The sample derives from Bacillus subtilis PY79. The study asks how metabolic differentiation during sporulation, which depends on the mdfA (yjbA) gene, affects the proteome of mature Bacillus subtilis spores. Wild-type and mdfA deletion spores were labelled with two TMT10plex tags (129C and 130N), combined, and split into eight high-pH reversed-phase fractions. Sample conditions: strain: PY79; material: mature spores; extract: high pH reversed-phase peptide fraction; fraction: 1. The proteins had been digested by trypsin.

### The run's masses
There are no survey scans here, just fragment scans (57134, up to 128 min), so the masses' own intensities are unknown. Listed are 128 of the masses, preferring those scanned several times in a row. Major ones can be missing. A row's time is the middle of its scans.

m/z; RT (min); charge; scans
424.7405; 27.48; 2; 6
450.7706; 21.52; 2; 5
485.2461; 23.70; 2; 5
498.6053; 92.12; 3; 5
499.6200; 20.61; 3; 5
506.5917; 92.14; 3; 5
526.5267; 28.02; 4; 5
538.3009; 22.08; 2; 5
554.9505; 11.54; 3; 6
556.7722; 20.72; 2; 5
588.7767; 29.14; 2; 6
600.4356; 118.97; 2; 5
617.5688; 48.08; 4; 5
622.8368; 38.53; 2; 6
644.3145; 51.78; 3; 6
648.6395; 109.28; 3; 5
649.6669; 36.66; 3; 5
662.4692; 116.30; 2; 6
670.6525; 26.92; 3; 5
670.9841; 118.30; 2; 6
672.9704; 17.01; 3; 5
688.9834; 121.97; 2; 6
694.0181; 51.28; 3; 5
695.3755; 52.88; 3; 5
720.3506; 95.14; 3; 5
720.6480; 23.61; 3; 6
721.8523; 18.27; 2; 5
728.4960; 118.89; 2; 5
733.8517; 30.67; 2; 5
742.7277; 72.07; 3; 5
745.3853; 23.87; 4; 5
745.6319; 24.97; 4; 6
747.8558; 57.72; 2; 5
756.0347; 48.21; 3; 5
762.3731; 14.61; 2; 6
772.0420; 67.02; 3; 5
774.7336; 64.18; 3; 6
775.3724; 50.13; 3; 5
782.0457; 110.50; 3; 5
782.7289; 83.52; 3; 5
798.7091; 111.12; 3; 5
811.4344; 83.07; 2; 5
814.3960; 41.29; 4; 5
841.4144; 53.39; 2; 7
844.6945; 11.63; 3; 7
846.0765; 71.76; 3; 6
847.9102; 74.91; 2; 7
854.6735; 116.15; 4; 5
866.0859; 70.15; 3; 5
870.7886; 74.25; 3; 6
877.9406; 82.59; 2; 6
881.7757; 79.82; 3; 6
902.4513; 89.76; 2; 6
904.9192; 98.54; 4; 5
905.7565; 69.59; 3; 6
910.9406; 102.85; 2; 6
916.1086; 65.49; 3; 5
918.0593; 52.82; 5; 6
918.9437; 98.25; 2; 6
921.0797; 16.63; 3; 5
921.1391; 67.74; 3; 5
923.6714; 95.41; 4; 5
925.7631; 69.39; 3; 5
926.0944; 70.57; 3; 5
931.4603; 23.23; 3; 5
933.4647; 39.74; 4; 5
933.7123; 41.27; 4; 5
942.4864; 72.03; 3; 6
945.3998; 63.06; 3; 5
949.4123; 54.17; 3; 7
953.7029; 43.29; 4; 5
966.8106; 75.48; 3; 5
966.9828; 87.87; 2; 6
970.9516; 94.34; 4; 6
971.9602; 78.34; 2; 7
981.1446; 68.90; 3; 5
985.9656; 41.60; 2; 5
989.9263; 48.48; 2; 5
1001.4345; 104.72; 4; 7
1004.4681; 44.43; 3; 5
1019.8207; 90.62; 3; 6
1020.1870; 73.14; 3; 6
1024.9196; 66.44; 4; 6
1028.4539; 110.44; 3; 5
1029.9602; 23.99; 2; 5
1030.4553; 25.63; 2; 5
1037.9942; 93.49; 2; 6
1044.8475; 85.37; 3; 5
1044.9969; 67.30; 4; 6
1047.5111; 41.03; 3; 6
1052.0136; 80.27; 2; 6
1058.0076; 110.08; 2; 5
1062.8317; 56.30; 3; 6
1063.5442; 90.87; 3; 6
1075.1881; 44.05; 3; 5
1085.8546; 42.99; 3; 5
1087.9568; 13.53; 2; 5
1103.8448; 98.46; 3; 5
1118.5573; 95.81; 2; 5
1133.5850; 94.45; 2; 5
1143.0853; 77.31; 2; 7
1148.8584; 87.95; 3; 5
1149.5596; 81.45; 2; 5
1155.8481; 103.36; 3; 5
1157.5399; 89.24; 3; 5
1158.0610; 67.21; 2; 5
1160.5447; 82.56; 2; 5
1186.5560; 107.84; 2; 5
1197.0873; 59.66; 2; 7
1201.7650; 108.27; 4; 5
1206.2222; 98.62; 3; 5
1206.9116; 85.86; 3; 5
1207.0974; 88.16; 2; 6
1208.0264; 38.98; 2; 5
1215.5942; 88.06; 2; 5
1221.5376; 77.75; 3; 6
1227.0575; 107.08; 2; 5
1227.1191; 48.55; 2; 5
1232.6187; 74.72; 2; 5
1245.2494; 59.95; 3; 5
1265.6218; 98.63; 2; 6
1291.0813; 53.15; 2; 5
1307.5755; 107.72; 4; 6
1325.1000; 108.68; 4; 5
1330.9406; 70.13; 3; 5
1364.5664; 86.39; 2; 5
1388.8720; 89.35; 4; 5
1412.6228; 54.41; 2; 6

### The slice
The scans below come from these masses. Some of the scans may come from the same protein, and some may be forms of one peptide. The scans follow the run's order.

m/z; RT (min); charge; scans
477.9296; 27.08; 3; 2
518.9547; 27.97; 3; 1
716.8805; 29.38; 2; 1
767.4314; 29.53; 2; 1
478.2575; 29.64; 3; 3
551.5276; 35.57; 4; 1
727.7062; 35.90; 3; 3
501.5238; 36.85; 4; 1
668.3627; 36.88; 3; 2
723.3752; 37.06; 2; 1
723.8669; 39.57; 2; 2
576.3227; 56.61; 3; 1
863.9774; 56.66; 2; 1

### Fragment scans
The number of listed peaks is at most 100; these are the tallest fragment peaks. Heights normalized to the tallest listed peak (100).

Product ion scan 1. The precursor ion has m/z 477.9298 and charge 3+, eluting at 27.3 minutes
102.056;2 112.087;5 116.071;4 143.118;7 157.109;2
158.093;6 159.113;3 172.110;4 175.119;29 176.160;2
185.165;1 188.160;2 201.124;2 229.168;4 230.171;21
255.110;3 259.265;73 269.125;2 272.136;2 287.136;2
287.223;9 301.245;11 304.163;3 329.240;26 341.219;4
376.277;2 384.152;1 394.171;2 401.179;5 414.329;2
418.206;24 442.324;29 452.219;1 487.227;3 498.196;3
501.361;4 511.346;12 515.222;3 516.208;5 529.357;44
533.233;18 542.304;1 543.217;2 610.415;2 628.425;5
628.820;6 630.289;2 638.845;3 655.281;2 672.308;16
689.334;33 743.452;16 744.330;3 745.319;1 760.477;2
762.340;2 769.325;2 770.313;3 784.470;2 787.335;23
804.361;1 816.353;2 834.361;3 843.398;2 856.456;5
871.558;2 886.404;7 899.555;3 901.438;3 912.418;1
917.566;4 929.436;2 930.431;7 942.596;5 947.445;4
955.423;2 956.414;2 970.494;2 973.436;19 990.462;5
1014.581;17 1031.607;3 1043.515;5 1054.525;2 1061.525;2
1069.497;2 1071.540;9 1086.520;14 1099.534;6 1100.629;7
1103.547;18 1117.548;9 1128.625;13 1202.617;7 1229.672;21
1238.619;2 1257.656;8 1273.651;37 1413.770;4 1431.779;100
Matched peaks: 102.056 Imm-E | 112.087 Imm-R-NH3 | 157.109 y1-H2O | 158.093 y1-NH3 | 175.119 y1 | 201.124 int LS | 230.171 cleaved tag | 272.136 int DR | 287.136 y2-NH3 | 301.245 a1 | 304.163 y2 | 329.240 b1 | 394.171 y6-NH3^2 | 401.179 y3-NH3 | 414.329 a2 | 418.206 y3 | 442.324 b2 | 452.219 y7^2 | 487.227 y8-NH3^2 | 501.361 a3 | 511.346 b3-H2O | 515.222 y4-H2O | 516.208 y4-NH3 | 529.357 b3 | 533.233 y4 | 610.415 b4-H2O | 628.425 b4 | 672.308 y5-NH3 | 689.334 y5 | 743.452 b5 | 787.335 y6-NH3 | 804.361 y6 | 871.558 a6 | 886.404 y7-NH3 | 899.555 b6 | 973.436 y8-NH3 | 990.462 y8 | 1014.581 b7 | 1086.520 y9-NH3 | 1100.629 a8 | 1103.547 y9 | 1128.625 b8 | 1229.672 a9 | 1257.656 b9 | 1431.779 precursor
Leading candidate: [TMT6plex]-VLSVDRDNER
Confidence in the match: 0.99
Source protein: Small ribosomal subunit protein bS1 homolog (ypfD, P38494)

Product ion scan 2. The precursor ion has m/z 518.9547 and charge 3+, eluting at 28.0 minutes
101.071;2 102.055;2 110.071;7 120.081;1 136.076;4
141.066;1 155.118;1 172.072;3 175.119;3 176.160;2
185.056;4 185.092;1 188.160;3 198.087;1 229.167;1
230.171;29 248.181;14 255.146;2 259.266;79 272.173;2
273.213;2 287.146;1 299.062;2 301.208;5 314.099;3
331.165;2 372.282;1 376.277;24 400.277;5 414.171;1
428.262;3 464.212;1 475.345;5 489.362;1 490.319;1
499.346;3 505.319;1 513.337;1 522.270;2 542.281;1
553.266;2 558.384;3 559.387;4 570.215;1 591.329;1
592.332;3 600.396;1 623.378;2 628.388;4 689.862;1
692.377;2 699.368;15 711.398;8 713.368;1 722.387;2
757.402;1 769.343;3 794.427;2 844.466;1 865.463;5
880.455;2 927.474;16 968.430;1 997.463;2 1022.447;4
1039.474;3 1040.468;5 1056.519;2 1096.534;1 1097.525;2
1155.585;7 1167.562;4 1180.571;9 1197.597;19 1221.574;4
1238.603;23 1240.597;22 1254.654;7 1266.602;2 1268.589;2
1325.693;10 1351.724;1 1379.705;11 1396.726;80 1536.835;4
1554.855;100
Matched peaks: no ion series assigned
Leading candidate: no peptide assigned

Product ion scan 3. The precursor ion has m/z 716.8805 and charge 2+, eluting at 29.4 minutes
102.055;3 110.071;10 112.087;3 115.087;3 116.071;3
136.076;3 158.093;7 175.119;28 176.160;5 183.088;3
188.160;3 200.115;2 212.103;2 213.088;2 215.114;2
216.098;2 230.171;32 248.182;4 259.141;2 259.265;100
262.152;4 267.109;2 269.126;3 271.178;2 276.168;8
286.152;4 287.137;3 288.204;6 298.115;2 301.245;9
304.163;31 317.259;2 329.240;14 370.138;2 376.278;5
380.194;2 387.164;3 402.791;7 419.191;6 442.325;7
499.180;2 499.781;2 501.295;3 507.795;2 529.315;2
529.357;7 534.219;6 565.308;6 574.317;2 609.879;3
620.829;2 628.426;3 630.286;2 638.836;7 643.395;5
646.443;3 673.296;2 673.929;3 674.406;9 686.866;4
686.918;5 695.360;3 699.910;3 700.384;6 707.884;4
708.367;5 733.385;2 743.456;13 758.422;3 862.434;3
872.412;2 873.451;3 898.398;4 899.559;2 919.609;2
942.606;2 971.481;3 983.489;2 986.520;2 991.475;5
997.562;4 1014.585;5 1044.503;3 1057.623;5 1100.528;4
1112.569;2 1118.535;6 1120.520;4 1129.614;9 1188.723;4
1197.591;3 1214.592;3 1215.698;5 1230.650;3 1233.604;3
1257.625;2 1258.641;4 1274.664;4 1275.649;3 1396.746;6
Against scan 1, this peptide measures about 0.98 Da heavier. Recurring here: scan 1's b2, b3, b4, b5, b6, b7, y1 and y2. Shifted by that mass: scan 1's b8 to 1129.614, y3 to 419.191, y4 to 534.219.
Matched peaks: 102.055 Imm-E | 112.087 Imm-R-NH3 | 158.093 y1-NH3 | 175.119 y1 | 230.171 cleaved tag | 286.152 y2-H2O | 287.137 y2-NH3 | 301.245 a1 | 304.163 y2 | 329.240 b1 | 387.164 int DRD | 419.191 y3 | 442.325 b2 | 507.795 b7^2 | 529.357 b3 | 534.219 y4 | 565.308 b8^2 | 620.829 b9-H2O^2 | 628.426 b4 | 673.296 y5-NH3 | 707.884 precursor-H2O^2 | 708.367 precursor-NH3^2 | 743.456 b5 | 899.559 b6 | 997.562 b7-NH3 | 1014.585 b7 | 1129.614 b8
Leading candidate: [TMT6plex]-VLSVDRDN[Deamidated]ER
Confidence in the match: 0.99
Source protein: Small ribosomal subunit protein bS1 homolog (ypfD, P38494)

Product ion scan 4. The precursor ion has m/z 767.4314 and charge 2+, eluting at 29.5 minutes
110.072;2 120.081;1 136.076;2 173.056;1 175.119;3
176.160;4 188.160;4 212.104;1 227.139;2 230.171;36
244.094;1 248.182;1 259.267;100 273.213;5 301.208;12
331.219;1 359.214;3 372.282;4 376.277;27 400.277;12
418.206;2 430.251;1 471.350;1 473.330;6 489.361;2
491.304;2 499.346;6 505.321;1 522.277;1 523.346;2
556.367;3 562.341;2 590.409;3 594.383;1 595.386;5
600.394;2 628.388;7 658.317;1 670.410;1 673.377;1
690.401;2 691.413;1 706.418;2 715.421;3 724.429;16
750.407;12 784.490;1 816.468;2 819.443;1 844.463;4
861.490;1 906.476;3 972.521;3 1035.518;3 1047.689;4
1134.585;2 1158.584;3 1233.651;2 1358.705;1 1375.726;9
Matched peaks: 230.171 cleaved tag | 273.213 a1 | 301.208 b1 | 372.282 a2 | 376.277 y1 | 400.277 b2 | 471.350 a3 | 491.304 y2 | 499.346 b3 | 562.341 y3 | 600.394 a4 | 628.388 b4 | 673.377 y4-NH3 | 690.401 y4 | 715.421 b5 | 816.468 a6 | 819.443 y5 | 844.463 b6 | 906.476 y6 | 972.521 b7 | 1035.518 y7 | 1134.585 y8 | 1158.584 b9 | 1233.651 y9
Leading candidate: [TMT6plex]-AVVESEQAN[Deamidated]K[TMT6plex]
Confidence in the match: 0.99
Source protein: Small ribosomal subunit protein bS1 homolog (ypfD, P38494)

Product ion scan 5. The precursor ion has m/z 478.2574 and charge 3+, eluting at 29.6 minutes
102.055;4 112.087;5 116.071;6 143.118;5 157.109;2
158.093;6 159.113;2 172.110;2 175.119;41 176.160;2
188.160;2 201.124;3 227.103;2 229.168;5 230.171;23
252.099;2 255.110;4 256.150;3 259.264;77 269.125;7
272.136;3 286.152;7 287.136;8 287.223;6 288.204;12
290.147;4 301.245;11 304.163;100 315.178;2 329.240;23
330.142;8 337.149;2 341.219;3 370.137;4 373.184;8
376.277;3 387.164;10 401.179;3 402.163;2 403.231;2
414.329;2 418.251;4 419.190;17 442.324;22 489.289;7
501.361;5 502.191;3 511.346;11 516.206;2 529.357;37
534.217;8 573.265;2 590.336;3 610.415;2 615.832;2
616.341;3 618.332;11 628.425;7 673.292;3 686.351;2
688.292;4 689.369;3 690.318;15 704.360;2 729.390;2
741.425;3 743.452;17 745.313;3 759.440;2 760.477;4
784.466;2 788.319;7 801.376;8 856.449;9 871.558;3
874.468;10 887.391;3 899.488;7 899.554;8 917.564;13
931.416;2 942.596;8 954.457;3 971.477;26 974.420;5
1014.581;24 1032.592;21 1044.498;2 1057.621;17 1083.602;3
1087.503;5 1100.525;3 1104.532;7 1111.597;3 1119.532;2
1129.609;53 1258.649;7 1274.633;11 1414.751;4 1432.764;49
Same neutral mass as scan 3, in a different charge state and at about the same time. Recurring here: that scan's b5, b6, b7, b8, y1, y2, y3 and y4.
Matched peaks: 102.055 Imm-E | 112.087 Imm-R-NH3 | 157.109 y1-H2O | 158.093 y1-NH3 | 175.119 y1 | 201.124 int LS | 230.171 cleaved tag | 272.136 int DR | 286.152 y2-H2O | 287.136 y2-NH3 | 301.245 a1 | 304.163 y2 | 329.240 b1 | 337.149 y5-NH3^2 | 387.164 int DRD | 401.179 y3-H2O | 402.163 y3-NH3 | 414.329 a2 | 419.190 y3 | 442.324 b2 | 501.361 a3 | 502.191 int DRDN[Deamidated] | 511.346 b3-H2O | 516.206 y4-H2O | 529.357 b3 | 534.217 y4 | 610.415 b4-H2O | 628.425 b4 | 673.292 y5-NH3 | 690.318 y5 | 743.452 b5 | 788.319 y6-NH3 | 871.558 a6 | 887.391 y7-NH3 | 899.554 b6 | 974.420 y8-NH3 | 1014.581 b7 | 1087.503 y9-NH3 | 1104.532 y9 | 1111.597 b8-H2O | 1129.609 b8 | 1258.649 b9 | 1432.764 precursor
Leading candidate: [TMT6plex]-VLSVDRDN[Deamidated]ER
Confidence in the match: 0.99
Source protein: Small ribosomal subunit protein bS1 homolog (ypfD, P38494)

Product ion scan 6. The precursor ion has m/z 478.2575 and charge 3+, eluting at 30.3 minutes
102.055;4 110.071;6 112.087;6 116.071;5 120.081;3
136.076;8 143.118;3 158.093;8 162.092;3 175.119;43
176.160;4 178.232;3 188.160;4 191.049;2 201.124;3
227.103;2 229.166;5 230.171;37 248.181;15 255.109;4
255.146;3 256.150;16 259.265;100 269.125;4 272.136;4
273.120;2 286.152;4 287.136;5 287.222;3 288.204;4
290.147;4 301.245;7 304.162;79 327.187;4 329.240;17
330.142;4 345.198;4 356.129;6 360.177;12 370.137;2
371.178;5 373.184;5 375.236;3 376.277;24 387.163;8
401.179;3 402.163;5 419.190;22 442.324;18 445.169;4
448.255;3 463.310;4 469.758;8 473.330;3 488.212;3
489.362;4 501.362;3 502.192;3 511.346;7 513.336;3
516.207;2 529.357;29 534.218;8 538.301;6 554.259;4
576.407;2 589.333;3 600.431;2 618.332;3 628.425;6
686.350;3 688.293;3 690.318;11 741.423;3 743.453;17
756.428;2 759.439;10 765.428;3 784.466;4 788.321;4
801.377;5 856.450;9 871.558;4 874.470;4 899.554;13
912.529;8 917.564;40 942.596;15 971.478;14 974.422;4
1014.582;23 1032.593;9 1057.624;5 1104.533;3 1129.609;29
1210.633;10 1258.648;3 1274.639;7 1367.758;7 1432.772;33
The same precursor as scan 5. The peaks in common include that scan's b8, b9, y1, y2, y3, y4, y5 and y9.
Matched peaks: 102.055 Imm-E | 112.087 Imm-R-NH3 | 158.093 y1-NH3 | 175.119 y1 | 230.171 cleaved tag | 286.152 y2-H2O | 287.136 y2-NH3 | 301.245 a1 | 304.162 y2 | 329.240 b1 | 387.163 int DRD | 401.179 y3-H2O | 402.163 y3-NH3 | 419.190 y3 | 442.324 b2 | 501.362 a3 | 502.192 int DRDN[Deamidated] | 511.346 b3-H2O | 516.207 y4-H2O | 529.357 b3 | 534.218 y4 | 600.431 a4 | 628.425 b4 | 690.318 y5 | 743.453 b5 | 788.321 y6-NH3 | 871.558 a6 | 899.554 b6 | 974.422 y8-NH3 | 1014.582 b7 | 1104.533 y9 | 1129.609 b8 | 1258.648 b9 | 1432.772 precursor
Leading candidate: [TMT6plex]-VLSVDRDN[Deamidated]ER
Confidence in the match: 0.99
Source protein: Small ribosomal subunit protein bS1 homolog (ypfD, P38494)

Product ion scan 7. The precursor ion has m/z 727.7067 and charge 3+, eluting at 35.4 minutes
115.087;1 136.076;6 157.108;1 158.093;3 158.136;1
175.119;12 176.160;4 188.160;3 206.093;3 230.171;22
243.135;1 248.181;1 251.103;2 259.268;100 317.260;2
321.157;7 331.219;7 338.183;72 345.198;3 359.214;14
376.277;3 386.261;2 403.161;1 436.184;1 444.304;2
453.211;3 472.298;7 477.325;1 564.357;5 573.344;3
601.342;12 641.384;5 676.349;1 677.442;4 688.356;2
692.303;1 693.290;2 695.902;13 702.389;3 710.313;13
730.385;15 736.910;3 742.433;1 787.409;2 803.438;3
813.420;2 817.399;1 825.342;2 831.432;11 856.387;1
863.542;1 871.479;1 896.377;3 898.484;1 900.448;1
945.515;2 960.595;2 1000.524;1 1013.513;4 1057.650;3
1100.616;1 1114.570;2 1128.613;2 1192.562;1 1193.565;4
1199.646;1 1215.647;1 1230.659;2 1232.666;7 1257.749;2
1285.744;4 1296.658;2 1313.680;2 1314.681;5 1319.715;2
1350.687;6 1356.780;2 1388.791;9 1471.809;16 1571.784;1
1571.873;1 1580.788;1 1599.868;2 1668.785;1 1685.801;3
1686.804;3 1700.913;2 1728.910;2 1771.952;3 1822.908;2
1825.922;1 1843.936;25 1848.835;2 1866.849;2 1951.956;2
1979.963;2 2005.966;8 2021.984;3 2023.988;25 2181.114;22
Matched peaks: 136.076 Imm-Y | 157.108 y1-H2O | 158.093 y1-NH3 | 175.119 y1 | 230.171 cleaved tag | 243.135 int LE | 321.157 y2-NH3 | 331.219 a1 | 338.183 y2 | 359.214 b1 | 436.184 y3-NH3 | 444.304 a2 | 453.211 y3 | 472.298 b2 | 573.344 a3 | 601.342 b3 | 641.384 int PK[TMT6plex]AD | 692.303 y5-H2O | 693.290 y5-NH3 | 702.389 a4 | 710.313 y5 | 730.385 b4 | 803.438 a5 | 813.420 b5-H2O | 825.342 y6 | 831.432 b5 | 896.377 y7 | 898.484 int PK[TMT6plex]ADQE | 1257.749 a7 | 1285.744 b7 | 1350.687 y9 | 1356.780 b8 | 1471.809 b9 | 1571.873 a10 | 1580.788 y11 | 1599.868 b10 | 1700.913 a11 | 1728.910 b11 | 1822.908 y13 | 1825.922 b12-H2O | 1843.936 b12 | 2181.114 precursor
Leading candidate: [TMT6plex]-ELEETPK[TMT6plex]ADQEDYR
Confidence in the match: 0.99
Source protein: Small ribosomal subunit protein bS1 homolog (ypfD, P38494)

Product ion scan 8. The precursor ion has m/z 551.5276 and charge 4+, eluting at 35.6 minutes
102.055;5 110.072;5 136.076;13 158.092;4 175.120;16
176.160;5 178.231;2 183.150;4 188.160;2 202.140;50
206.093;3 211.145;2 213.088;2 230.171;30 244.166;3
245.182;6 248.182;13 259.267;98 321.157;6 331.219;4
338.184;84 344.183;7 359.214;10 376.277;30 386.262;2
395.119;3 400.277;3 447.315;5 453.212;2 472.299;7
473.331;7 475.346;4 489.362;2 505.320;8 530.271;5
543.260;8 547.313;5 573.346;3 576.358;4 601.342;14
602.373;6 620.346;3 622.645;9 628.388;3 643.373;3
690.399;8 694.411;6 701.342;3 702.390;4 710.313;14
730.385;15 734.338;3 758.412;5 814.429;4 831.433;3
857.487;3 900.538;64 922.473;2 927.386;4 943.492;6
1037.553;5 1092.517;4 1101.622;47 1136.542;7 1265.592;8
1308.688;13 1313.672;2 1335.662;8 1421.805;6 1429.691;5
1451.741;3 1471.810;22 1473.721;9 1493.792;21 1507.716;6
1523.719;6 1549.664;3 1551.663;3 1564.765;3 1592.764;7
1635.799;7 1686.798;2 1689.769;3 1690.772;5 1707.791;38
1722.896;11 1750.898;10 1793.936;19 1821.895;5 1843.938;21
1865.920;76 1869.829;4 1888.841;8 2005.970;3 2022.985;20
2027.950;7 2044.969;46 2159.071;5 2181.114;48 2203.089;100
Against scan 7, the neutral mass is about 21.98 Da heavier. The peaks in common include that scan's b2, b3, b4, b5, y1, y2, y3 and y5. Moved by the same mass: that scan's b9 to 1493.792, b11 to 1750.898, b12 to 1865.920.
Matched peaks: 102.055 Imm-E | 136.076 Imm-Y | 158.092 y1-NH3 | 175.120 y1 | 230.171 cleaved tag | 321.157 y2-NH3 | 331.219 a1 | 338.184 y2 | 359.214 b1 | 395.119 int D[Cation:Na]QE | 453.212 y3 | 472.299 b2 | 573.346 a3 | 601.342 b3 | 643.373 b7^2 | 702.390 a4 | 710.313 y5 | 730.385 b4 | 831.433 b5 | 1473.721 y10 | 1493.792 b9 | 1722.896 a11 | 1750.898 b11 | 1865.920 b12 | 2203.089 precursor
Leading candidate: [TMT6plex]-ELEETPK[TMT6plex]ADQEDYR plus a sodium ion in place of a proton (+21.982 Da), site not determined
Confidence in the match: 0.90
Source protein: Small ribosomal subunit protein bS1 homolog (ypfD, P38494)

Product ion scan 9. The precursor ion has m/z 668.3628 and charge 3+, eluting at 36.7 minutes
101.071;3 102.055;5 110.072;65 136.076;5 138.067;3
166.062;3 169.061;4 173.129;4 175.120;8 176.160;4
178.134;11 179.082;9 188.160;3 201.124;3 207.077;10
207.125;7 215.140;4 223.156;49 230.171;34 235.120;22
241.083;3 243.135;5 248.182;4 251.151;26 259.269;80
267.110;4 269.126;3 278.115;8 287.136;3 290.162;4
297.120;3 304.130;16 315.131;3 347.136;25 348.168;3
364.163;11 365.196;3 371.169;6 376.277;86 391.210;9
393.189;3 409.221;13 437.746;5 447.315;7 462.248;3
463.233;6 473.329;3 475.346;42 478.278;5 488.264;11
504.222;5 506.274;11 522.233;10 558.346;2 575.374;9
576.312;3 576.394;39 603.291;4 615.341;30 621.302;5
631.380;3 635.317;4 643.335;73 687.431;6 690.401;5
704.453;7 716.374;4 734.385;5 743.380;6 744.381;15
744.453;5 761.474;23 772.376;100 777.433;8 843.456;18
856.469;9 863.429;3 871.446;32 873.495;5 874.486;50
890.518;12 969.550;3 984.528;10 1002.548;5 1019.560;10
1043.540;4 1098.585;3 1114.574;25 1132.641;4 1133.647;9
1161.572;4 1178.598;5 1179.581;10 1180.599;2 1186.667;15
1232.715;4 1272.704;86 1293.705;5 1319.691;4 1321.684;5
Matched peaks: 101.071 Imm-Q | 102.055 Imm-E | 110.072 Imm-H | 173.129 int TV-CO | 201.124 int TV | 207.125 int PH-CO | 215.140 int LE-CO | 223.156 a2 | 230.171 cleaved tag | 235.120 int PH | 243.135 int LE | 251.151 b2 | 267.110 int HE | 269.126 int GQT-H2O | 287.136 int GQT | 290.162 b3-H2O | 297.120 int EGQ-H2O | 315.131 int EGQ | 364.163 int PHE | 376.277 y1 | 391.210 b4-H2O | 393.189 int GTPH | 409.221 b4 | 463.233 int PHEV | 475.346 y2 | 478.278 a5 | 488.264 b5-H2O | 506.274 b5 | 576.312 int PHEVL | 576.394 y3 | 615.341 a6 | 643.335 b6 | 687.431 y4-NH3 | 704.453 y4 | 744.381 a7 | 744.453 y5-NH3 | 761.474 y5 | 772.376 b7 | 843.456 a8 | 871.446 b8 | 873.495 y6-NH3 | 890.518 y6 | 984.528 b9 | 1019.560 y7 | 1132.641 y8
Leading candidate: HIGTPHEVLEEGQTVK[TMT6plex]
Confidence in the match: 0.99
Source protein: Small ribosomal subunit protein bS1 homolog (ypfD, P38494)

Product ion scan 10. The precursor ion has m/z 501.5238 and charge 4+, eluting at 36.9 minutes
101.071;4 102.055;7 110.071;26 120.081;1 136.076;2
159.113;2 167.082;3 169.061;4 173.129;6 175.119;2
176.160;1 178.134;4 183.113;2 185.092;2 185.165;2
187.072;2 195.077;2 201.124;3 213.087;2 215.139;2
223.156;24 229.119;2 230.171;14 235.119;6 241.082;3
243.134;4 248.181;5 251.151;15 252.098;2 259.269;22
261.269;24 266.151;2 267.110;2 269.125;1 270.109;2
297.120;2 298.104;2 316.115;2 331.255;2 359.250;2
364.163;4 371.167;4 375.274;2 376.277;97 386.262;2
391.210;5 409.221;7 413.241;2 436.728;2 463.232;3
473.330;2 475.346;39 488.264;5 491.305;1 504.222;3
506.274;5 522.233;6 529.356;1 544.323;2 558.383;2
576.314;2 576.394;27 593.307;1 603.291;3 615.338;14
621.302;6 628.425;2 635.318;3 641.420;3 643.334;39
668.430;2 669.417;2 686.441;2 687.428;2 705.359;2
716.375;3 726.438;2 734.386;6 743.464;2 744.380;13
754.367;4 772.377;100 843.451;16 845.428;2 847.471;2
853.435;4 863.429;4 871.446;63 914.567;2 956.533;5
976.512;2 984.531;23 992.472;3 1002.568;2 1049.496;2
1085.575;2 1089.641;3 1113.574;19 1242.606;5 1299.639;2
The same neutral mass as scan 9, at another charge and at about the same time. Recurring here: scan 9's b5, b6, b7, b8, b9, y1, y2 and y3.
Matched peaks: 101.071 Imm-Q | 102.055 Imm-E | 110.071 Imm-H | 169.061 int EG-H2O | 173.129 int TV-CO | 183.113 int TV-H2O | 187.072 int EG | 201.124 int TV | 215.139 int LE-CO | 223.156 a2 | 229.119 int EV | 230.171 cleaved tag | 235.119 int PH | 243.134 int LE | 251.151 b2 | 267.110 int HE | 298.104 int EEG-H2O | 316.115 int EEG | 359.250 y1-NH3 | 364.163 int PHE | 376.277 y1 | 391.210 b4-H2O | 409.221 b4 | 463.232 int PHEV | 475.346 y2 | 488.264 b5-H2O | 506.274 b5 | 558.383 y3-H2O | 576.314 int PHEVL | 576.394 y3 | 615.338 a6 | 643.334 b6 | 686.441 y4-H2O | 687.428 y4-NH3 | 705.359 int PHEVLE | 743.464 y5-H2O | 744.380 a7 | 754.367 b7-H2O | 772.377 b7 | 843.451 a8 | 853.435 b8-H2O | 871.446 b8 | 956.533 a9 | 984.531 b9 | 1085.575 a10 | 1113.574 b10 | 1242.606 b11 | 1299.639 b12
Leading candidate: HIGTPHEVLEEGQTVK[TMT6plex]
Confidence in the match: 0.99
Source protein: Small ribosomal subunit protein bS1 homolog (ypfD, P38494)

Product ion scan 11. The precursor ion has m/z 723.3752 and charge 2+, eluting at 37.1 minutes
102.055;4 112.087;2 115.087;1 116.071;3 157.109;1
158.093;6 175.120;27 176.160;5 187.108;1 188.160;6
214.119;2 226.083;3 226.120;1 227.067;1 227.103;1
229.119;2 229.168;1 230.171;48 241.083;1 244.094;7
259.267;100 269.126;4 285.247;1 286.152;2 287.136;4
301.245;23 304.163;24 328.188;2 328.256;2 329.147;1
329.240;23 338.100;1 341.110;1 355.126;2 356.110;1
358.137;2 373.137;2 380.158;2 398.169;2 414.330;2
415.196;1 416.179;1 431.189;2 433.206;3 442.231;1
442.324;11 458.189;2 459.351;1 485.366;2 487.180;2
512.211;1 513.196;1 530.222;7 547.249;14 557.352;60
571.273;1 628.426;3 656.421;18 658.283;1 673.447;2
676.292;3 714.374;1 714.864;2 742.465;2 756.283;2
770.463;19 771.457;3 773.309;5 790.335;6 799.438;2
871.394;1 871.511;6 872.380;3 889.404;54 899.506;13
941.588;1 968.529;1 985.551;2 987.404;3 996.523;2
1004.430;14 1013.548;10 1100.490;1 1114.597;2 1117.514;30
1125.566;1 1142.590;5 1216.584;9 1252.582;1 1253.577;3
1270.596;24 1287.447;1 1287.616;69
Matched peaks: 102.055 Imm-E | 112.087 Imm-R-NH3 | 157.109 y1-H2O | 158.093 y1-NH3 | 175.120 y1 | 214.119 int VN | 226.083 int NE-H2O | 229.119 int LD | 230.171 cleaved tag | 244.094 int NE | 286.152 y2-H2O | 287.136 y2-NH3 | 301.245 a1 | 304.163 y2 | 328.188 int LDV | 329.147 int DVN | 329.240 b1 | 355.126 int ENE-H2O | 358.137 int NEN | 373.137 int ENE | 414.330 a2 | 415.196 y3-H2O | 416.179 y3-NH3 | 433.206 y3 | 442.231 int LDVN | 442.324 b2 | 458.189 int DVNE | 487.180 int NENE | 530.222 y4-NH3 | 547.249 y4 | 557.352 b3 | 628.426 a4 | 656.421 b4 | 658.283 y5-H2O | 676.292 y5 | 714.374 precursor-H2O^2 | 714.864 precursor-NH3^2 | 742.465 a5 | 770.463 b5 | 773.309 y6-NH3 | 790.335 y6 | 871.394 y7-H2O | 871.511 a6 | 872.380 y7-NH3 | 889.404 y7 | 899.506 b6 | 985.551 a7 | 987.404 y8-NH3 | 996.523 b7-NH3 | 1004.430 y8 | 1013.548 b7 | 1100.490 y9-NH3 | 1114.597 a8 | 1117.514 y9 | 1125.566 b8-NH3 | 1142.590 b8
Leading candidate: [TMT6plex]-VLDVNENEER
Confidence in the match: 0.99
Source protein: Small ribosomal subunit protein bS1 homolog (ypfD, P38494)

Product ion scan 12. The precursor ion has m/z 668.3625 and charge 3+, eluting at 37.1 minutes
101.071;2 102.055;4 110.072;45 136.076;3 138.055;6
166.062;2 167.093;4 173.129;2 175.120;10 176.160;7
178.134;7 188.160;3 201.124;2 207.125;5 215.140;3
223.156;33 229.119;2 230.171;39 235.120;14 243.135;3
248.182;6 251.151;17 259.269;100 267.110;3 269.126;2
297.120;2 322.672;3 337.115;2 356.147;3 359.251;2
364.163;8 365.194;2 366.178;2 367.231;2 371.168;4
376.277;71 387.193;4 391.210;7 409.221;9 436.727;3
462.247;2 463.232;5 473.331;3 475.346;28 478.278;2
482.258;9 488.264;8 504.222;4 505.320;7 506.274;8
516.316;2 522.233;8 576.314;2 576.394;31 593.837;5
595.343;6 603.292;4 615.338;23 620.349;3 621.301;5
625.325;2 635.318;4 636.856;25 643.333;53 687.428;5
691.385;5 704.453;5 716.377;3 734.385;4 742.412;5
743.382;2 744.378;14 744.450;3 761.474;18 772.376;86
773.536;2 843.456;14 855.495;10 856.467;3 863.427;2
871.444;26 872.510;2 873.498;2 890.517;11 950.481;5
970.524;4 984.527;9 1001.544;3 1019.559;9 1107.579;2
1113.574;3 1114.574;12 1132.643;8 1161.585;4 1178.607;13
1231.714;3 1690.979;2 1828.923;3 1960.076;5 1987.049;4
The same neutral mass as scan 10, at another charge and at about the same time. Recurring here: scan 10's b6, b7, b8, b9, b10, y1, y2 and y3.
Matched peaks: 101.071 Imm-Q | 102.055 Imm-E | 110.072 Imm-H | 173.129 int TV-CO | 201.124 int TV | 207.125 int PH-CO | 215.140 int LE-CO | 223.156 a2 | 229.119 int EV | 230.171 cleaved tag | 235.120 int PH | 243.135 int LE | 251.151 b2 | 267.110 int HE | 359.251 y1-NH3 | 364.163 int PHE | 366.178 int HEV | 376.277 y1 | 391.210 b4-H2O | 409.221 b4 | 463.232 int PHEV | 475.346 y2 | 478.278 a5 | 488.264 b5-H2O | 506.274 b5 | 576.314 int PHEVL | 576.394 y3 | 615.338 a6 | 625.325 b6-H2O | 643.333 b6 | 687.428 y4-NH3 | 704.453 y4 | 744.378 a7 | 744.450 y5-NH3 | 761.474 y5 | 772.376 b7 | 843.456 a8 | 871.444 b8 | 872.510 y6-H2O | 873.498 y6-NH3 | 890.517 y6 | 984.527 b9 | 1001.544 y7-H2O | 1019.559 y7 | 1113.574 b10 | 1132.643 y8 | 1231.714 y9
Leading candidate: HIGTPHEVLEEGQTVK[TMT6plex]
Confidence in the match: 0.99
Source protein: Small ribosomal subunit protein bS1 homolog (ypfD, P38494)

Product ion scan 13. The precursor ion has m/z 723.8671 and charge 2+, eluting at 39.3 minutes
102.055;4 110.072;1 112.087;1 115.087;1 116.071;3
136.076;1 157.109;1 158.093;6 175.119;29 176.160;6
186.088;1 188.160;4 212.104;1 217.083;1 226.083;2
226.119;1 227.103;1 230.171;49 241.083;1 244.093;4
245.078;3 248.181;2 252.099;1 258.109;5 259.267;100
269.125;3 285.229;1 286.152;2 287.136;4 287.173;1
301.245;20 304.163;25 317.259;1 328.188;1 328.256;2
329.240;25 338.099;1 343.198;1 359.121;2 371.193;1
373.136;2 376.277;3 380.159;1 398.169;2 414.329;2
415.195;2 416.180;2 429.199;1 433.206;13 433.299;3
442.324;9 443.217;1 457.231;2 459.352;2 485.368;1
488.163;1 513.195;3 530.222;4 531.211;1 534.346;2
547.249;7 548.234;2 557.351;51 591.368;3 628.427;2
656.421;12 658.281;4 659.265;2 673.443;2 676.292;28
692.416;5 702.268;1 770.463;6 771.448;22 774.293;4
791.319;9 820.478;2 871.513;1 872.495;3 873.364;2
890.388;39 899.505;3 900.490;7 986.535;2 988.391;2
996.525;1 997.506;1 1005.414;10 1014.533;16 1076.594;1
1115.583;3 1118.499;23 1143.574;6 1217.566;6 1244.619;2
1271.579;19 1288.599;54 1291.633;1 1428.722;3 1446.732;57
Compared with scan 11, this peptide measures about 0.98 Da heavier. Shared peaks include scan 11's b2, b3, b4, y1, y2, y3, y4 and y5. Moved by the same mass: scan 11's b5 to 771.448, b6 to 900.490, b7 to 1014.533, b8 to 1143.574, y6 to 791.319.
Matched peaks: 102.055 Imm-E | 112.087 Imm-R-NH3 | 157.109 y1-H2O | 158.093 y1-NH3 | 175.119 y1 | 217.083 int N[Deamidated]E-CO | 226.083 int EN-H2O | 230.171 cleaved tag | 244.093 int EN | 245.078 int N[Deamidated]E | 286.152 y2-H2O | 287.136 y2-NH3 | 301.245 a1 | 304.163 y2 | 328.188 int LDV | 329.240 b1 | 359.121 int N[Deamidated]EN | 373.136 int ENE | 414.329 a2 | 415.195 y3-H2O | 416.180 y3-NH3 | 433.206 y3 | 442.324 b2 | 443.217 int LDVN[Deamidated] | 488.163 int N[Deamidated]ENE | 530.222 y4-NH3 | 547.249 y4 | 557.351 b3 | 628.427 a4 | 656.421 b4 | 658.281 y5-H2O | 659.265 y5-NH3 | 676.292 y5 | 771.448 b5 | 774.293 y6-NH3 | 791.319 y6 | 872.495 a6 | 873.364 y7-NH3 | 890.388 y7 | 900.490 b6 | 986.535 a7 | 988.391 y8-NH3 | 996.525 b7-H2O | 997.506 b7-NH3 | 1005.414 y8 | 1014.533 b7 | 1115.583 a8 | 1118.499 y9 | 1143.574 b8 | 1446.732 precursor
Leading candidate: [TMT6plex]-VLDVN[Deamidated]ENEER
Confidence in the match: 0.98
Source protein: Small ribosomal subunit protein bS1 homolog (ypfD, P38494)

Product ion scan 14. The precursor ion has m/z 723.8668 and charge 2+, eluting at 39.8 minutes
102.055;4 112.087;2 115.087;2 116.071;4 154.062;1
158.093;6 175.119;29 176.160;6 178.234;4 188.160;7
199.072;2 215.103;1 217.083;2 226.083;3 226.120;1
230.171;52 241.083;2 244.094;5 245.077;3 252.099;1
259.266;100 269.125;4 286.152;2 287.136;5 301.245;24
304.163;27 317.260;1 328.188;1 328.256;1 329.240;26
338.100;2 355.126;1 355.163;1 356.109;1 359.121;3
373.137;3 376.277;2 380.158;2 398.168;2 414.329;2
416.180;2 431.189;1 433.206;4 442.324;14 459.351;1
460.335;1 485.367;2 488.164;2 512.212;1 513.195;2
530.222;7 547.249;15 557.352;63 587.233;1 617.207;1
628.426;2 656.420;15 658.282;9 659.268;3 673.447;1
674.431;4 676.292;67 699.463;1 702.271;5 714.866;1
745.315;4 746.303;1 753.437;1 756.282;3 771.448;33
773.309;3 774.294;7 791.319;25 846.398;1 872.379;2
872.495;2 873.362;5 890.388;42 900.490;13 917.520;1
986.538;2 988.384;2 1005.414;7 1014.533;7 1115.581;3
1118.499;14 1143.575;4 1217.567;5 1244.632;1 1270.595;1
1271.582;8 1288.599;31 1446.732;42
Same precursor as scan 13. Shared peaks include that scan's y2, y3, y4, y5, y6, y7, y8 and y9.
Matched peaks: 102.055 Imm-E | 112.087 Imm-R-NH3 | 158.093 y1-NH3 | 175.119 y1 | 215.103 int DV | 217.083 int N[Deamidated]E-CO | 226.083 int EN-H2O | 230.171 cleaved tag | 244.094 int EN | 245.077 int N[Deamidated]E | 286.152 y2-H2O | 287.136 y2-NH3 | 301.245 a1 | 304.163 y2 | 328.188 int LDV | 329.240 b1 | 355.126 int ENE-H2O | 359.121 int N[Deamidated]EN | 373.137 int ENE | 414.329 a2 | 416.180 y3-NH3 | 433.206 y3 | 442.324 b2 | 488.164 int N[Deamidated]ENE | 530.222 y4-NH3 | 547.249 y4 | 557.352 b3 | 628.426 a4 | 656.420 b4 | 658.282 y5-H2O | 659.268 y5-NH3 | 676.292 y5 | 714.866 precursor-H2O^2 | 753.437 b5-H2O | 771.448 b5 | 773.309 y6-H2O | 774.294 y6-NH3 | 791.319 y6 | 872.379 y7-H2O | 872.495 a6 | 873.362 y7-NH3 | 890.388 y7 | 900.490 b6 | 986.538 a7 | 988.384 y8-NH3 | 1005.414 y8 | 1014.533 b7 | 1115.581 a8 | 1118.499 y9 | 1143.575 b8 | 1446.732 precursor
Leading candidate: [TMT6plex]-VLDVN[Deamidated]ENEER
Confidence in the match: 0.99
Source protein: Small ribosomal subunit protein bS1 homolog (ypfD, P38494)

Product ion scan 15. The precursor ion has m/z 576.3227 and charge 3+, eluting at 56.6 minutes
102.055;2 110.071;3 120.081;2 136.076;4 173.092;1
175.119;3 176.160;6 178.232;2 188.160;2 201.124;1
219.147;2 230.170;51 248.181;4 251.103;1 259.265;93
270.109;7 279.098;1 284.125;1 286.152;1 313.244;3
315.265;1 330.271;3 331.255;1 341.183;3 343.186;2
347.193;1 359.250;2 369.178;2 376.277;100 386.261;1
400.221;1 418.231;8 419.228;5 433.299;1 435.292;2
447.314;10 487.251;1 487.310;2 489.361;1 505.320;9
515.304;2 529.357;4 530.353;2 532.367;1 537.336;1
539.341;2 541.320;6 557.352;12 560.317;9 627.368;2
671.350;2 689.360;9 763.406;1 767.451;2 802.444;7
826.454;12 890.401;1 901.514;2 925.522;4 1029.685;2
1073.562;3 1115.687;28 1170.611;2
Matched peaks: 102.055 Imm-E | 175.119 y1 | 230.170 cleaved tag | 286.152 y2-NH3 | 529.357 a2 | 539.341 b2-H2O | 557.352 b2 | 560.317 y5 | 671.350 y6-H2O | 689.360 y6 | 802.444 y7 | 826.454 b5 | 901.514 y8 | 925.522 b6 | 1073.562 y10 | 1170.611 y11
Leading candidate: [TMT6plex]-VK[Succinyl]PGDVLEGTVQR
Confidence in the match: 0.90
Source protein: Small ribosomal subunit protein bS1 homolog (ypfD, P38494)

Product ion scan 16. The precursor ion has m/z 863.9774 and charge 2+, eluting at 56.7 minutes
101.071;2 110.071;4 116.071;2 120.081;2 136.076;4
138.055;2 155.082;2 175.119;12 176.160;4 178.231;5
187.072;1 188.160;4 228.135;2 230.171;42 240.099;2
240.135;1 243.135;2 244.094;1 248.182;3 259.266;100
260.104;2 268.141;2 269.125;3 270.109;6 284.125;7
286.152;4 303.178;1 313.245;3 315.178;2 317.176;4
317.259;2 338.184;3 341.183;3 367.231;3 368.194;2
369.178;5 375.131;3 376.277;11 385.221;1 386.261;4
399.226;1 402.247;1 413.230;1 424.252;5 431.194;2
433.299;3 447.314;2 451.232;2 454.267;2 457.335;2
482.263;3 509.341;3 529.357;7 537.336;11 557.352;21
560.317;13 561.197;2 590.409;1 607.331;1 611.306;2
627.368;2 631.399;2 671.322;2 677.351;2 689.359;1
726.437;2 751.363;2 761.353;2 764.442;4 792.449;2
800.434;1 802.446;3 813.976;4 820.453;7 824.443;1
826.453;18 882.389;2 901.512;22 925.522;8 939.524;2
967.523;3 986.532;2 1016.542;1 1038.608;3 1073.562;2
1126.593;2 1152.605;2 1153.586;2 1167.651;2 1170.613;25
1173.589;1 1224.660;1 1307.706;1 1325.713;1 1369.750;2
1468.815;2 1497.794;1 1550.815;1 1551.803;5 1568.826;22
The same neutral mass as scan 15, at another charge and at about the same time. Recurring here: that scan's b6, y1, y5, y6, y7, y8, y10 and y11.
Matched peaks: 101.071 Imm-Q | 175.119 y1 | 230.171 cleaved tag | 270.109 int PGD | 286.152 y2-NH3 | 303.178 y2 | 369.178 int PGDV | 385.221 y3-NH3 | 399.226 int VLEG | 402.247 y3 | 482.263 int PGDVL | 529.357 a2 | 557.352 b2 | 560.317 y5 | 611.306 int PGDVLE | 689.359 y6 | 802.446 y7 | 826.453 b5 | 901.512 y8 | 925.522 b6 | 1016.542 y9 | 1038.608 b7 | 1073.562 y10 | 1152.605 y11-H2O | 1153.586 y11-NH3 | 1167.651 b8 | 1170.613 y11 | 1224.660 b9 | 1307.706 b10-H2O | 1325.713 b10
Leading candidate: [TMT6plex]-VK[Succinyl]PGDVLEGTVQR
Confidence in the match: 0.90
Source protein: Small ribosomal subunit protein bS1 homolog (ypfD, P38494)

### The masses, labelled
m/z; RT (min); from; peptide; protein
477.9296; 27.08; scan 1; [TMT6plex]-VLSVDRDNER; ypfD
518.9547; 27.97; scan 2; no label; -
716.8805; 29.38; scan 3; [TMT6plex]-VLSVDRDN[Deamidated]ER; ypfD
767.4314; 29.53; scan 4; [TMT6plex]-AVVESEQAN[Deamidated]K[TMT6plex]; ypfD
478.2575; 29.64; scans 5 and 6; [TMT6plex]-VLSVDRDN[Deamidated]ER; ypfD
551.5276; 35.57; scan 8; [TMT6plex]-ELEETPK[TMT6plex]ADQEDYR, carrying a sodium ion in place of a proton (+21.982 Da) at an undetermined site; ypfD
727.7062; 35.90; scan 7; [TMT6plex]-ELEETPK[TMT6plex]ADQEDYR; ypfD
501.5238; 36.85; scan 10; HIGTPHEVLEEGQTVK[TMT6plex]; ypfD
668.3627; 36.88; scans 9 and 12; HIGTPHEVLEEGQTVK[TMT6plex]; ypfD
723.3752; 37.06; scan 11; [TMT6plex]-VLDVNENEER; ypfD
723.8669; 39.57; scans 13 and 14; [TMT6plex]-VLDVN[Deamidated]ENEER; ypfD
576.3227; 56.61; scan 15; [TMT6plex]-VK[Succinyl]PGDVLEGTVQR; ypfD
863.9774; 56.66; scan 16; [TMT6plex]-VK[Succinyl]PGDVLEGTVQR; ypfD

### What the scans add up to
- Scans 1, 3, 4, 5, 6, 7, 8, 9, 10, 11, 12, 13, 14, 15 and 16: 6 peptides of Small ribosomal subunit protein bS1 homolog (ypfD, P38494). These scans cover residues 168-177, 241-250, 270-282, 309-324, 327-336 and 343-356 of its 382 residues.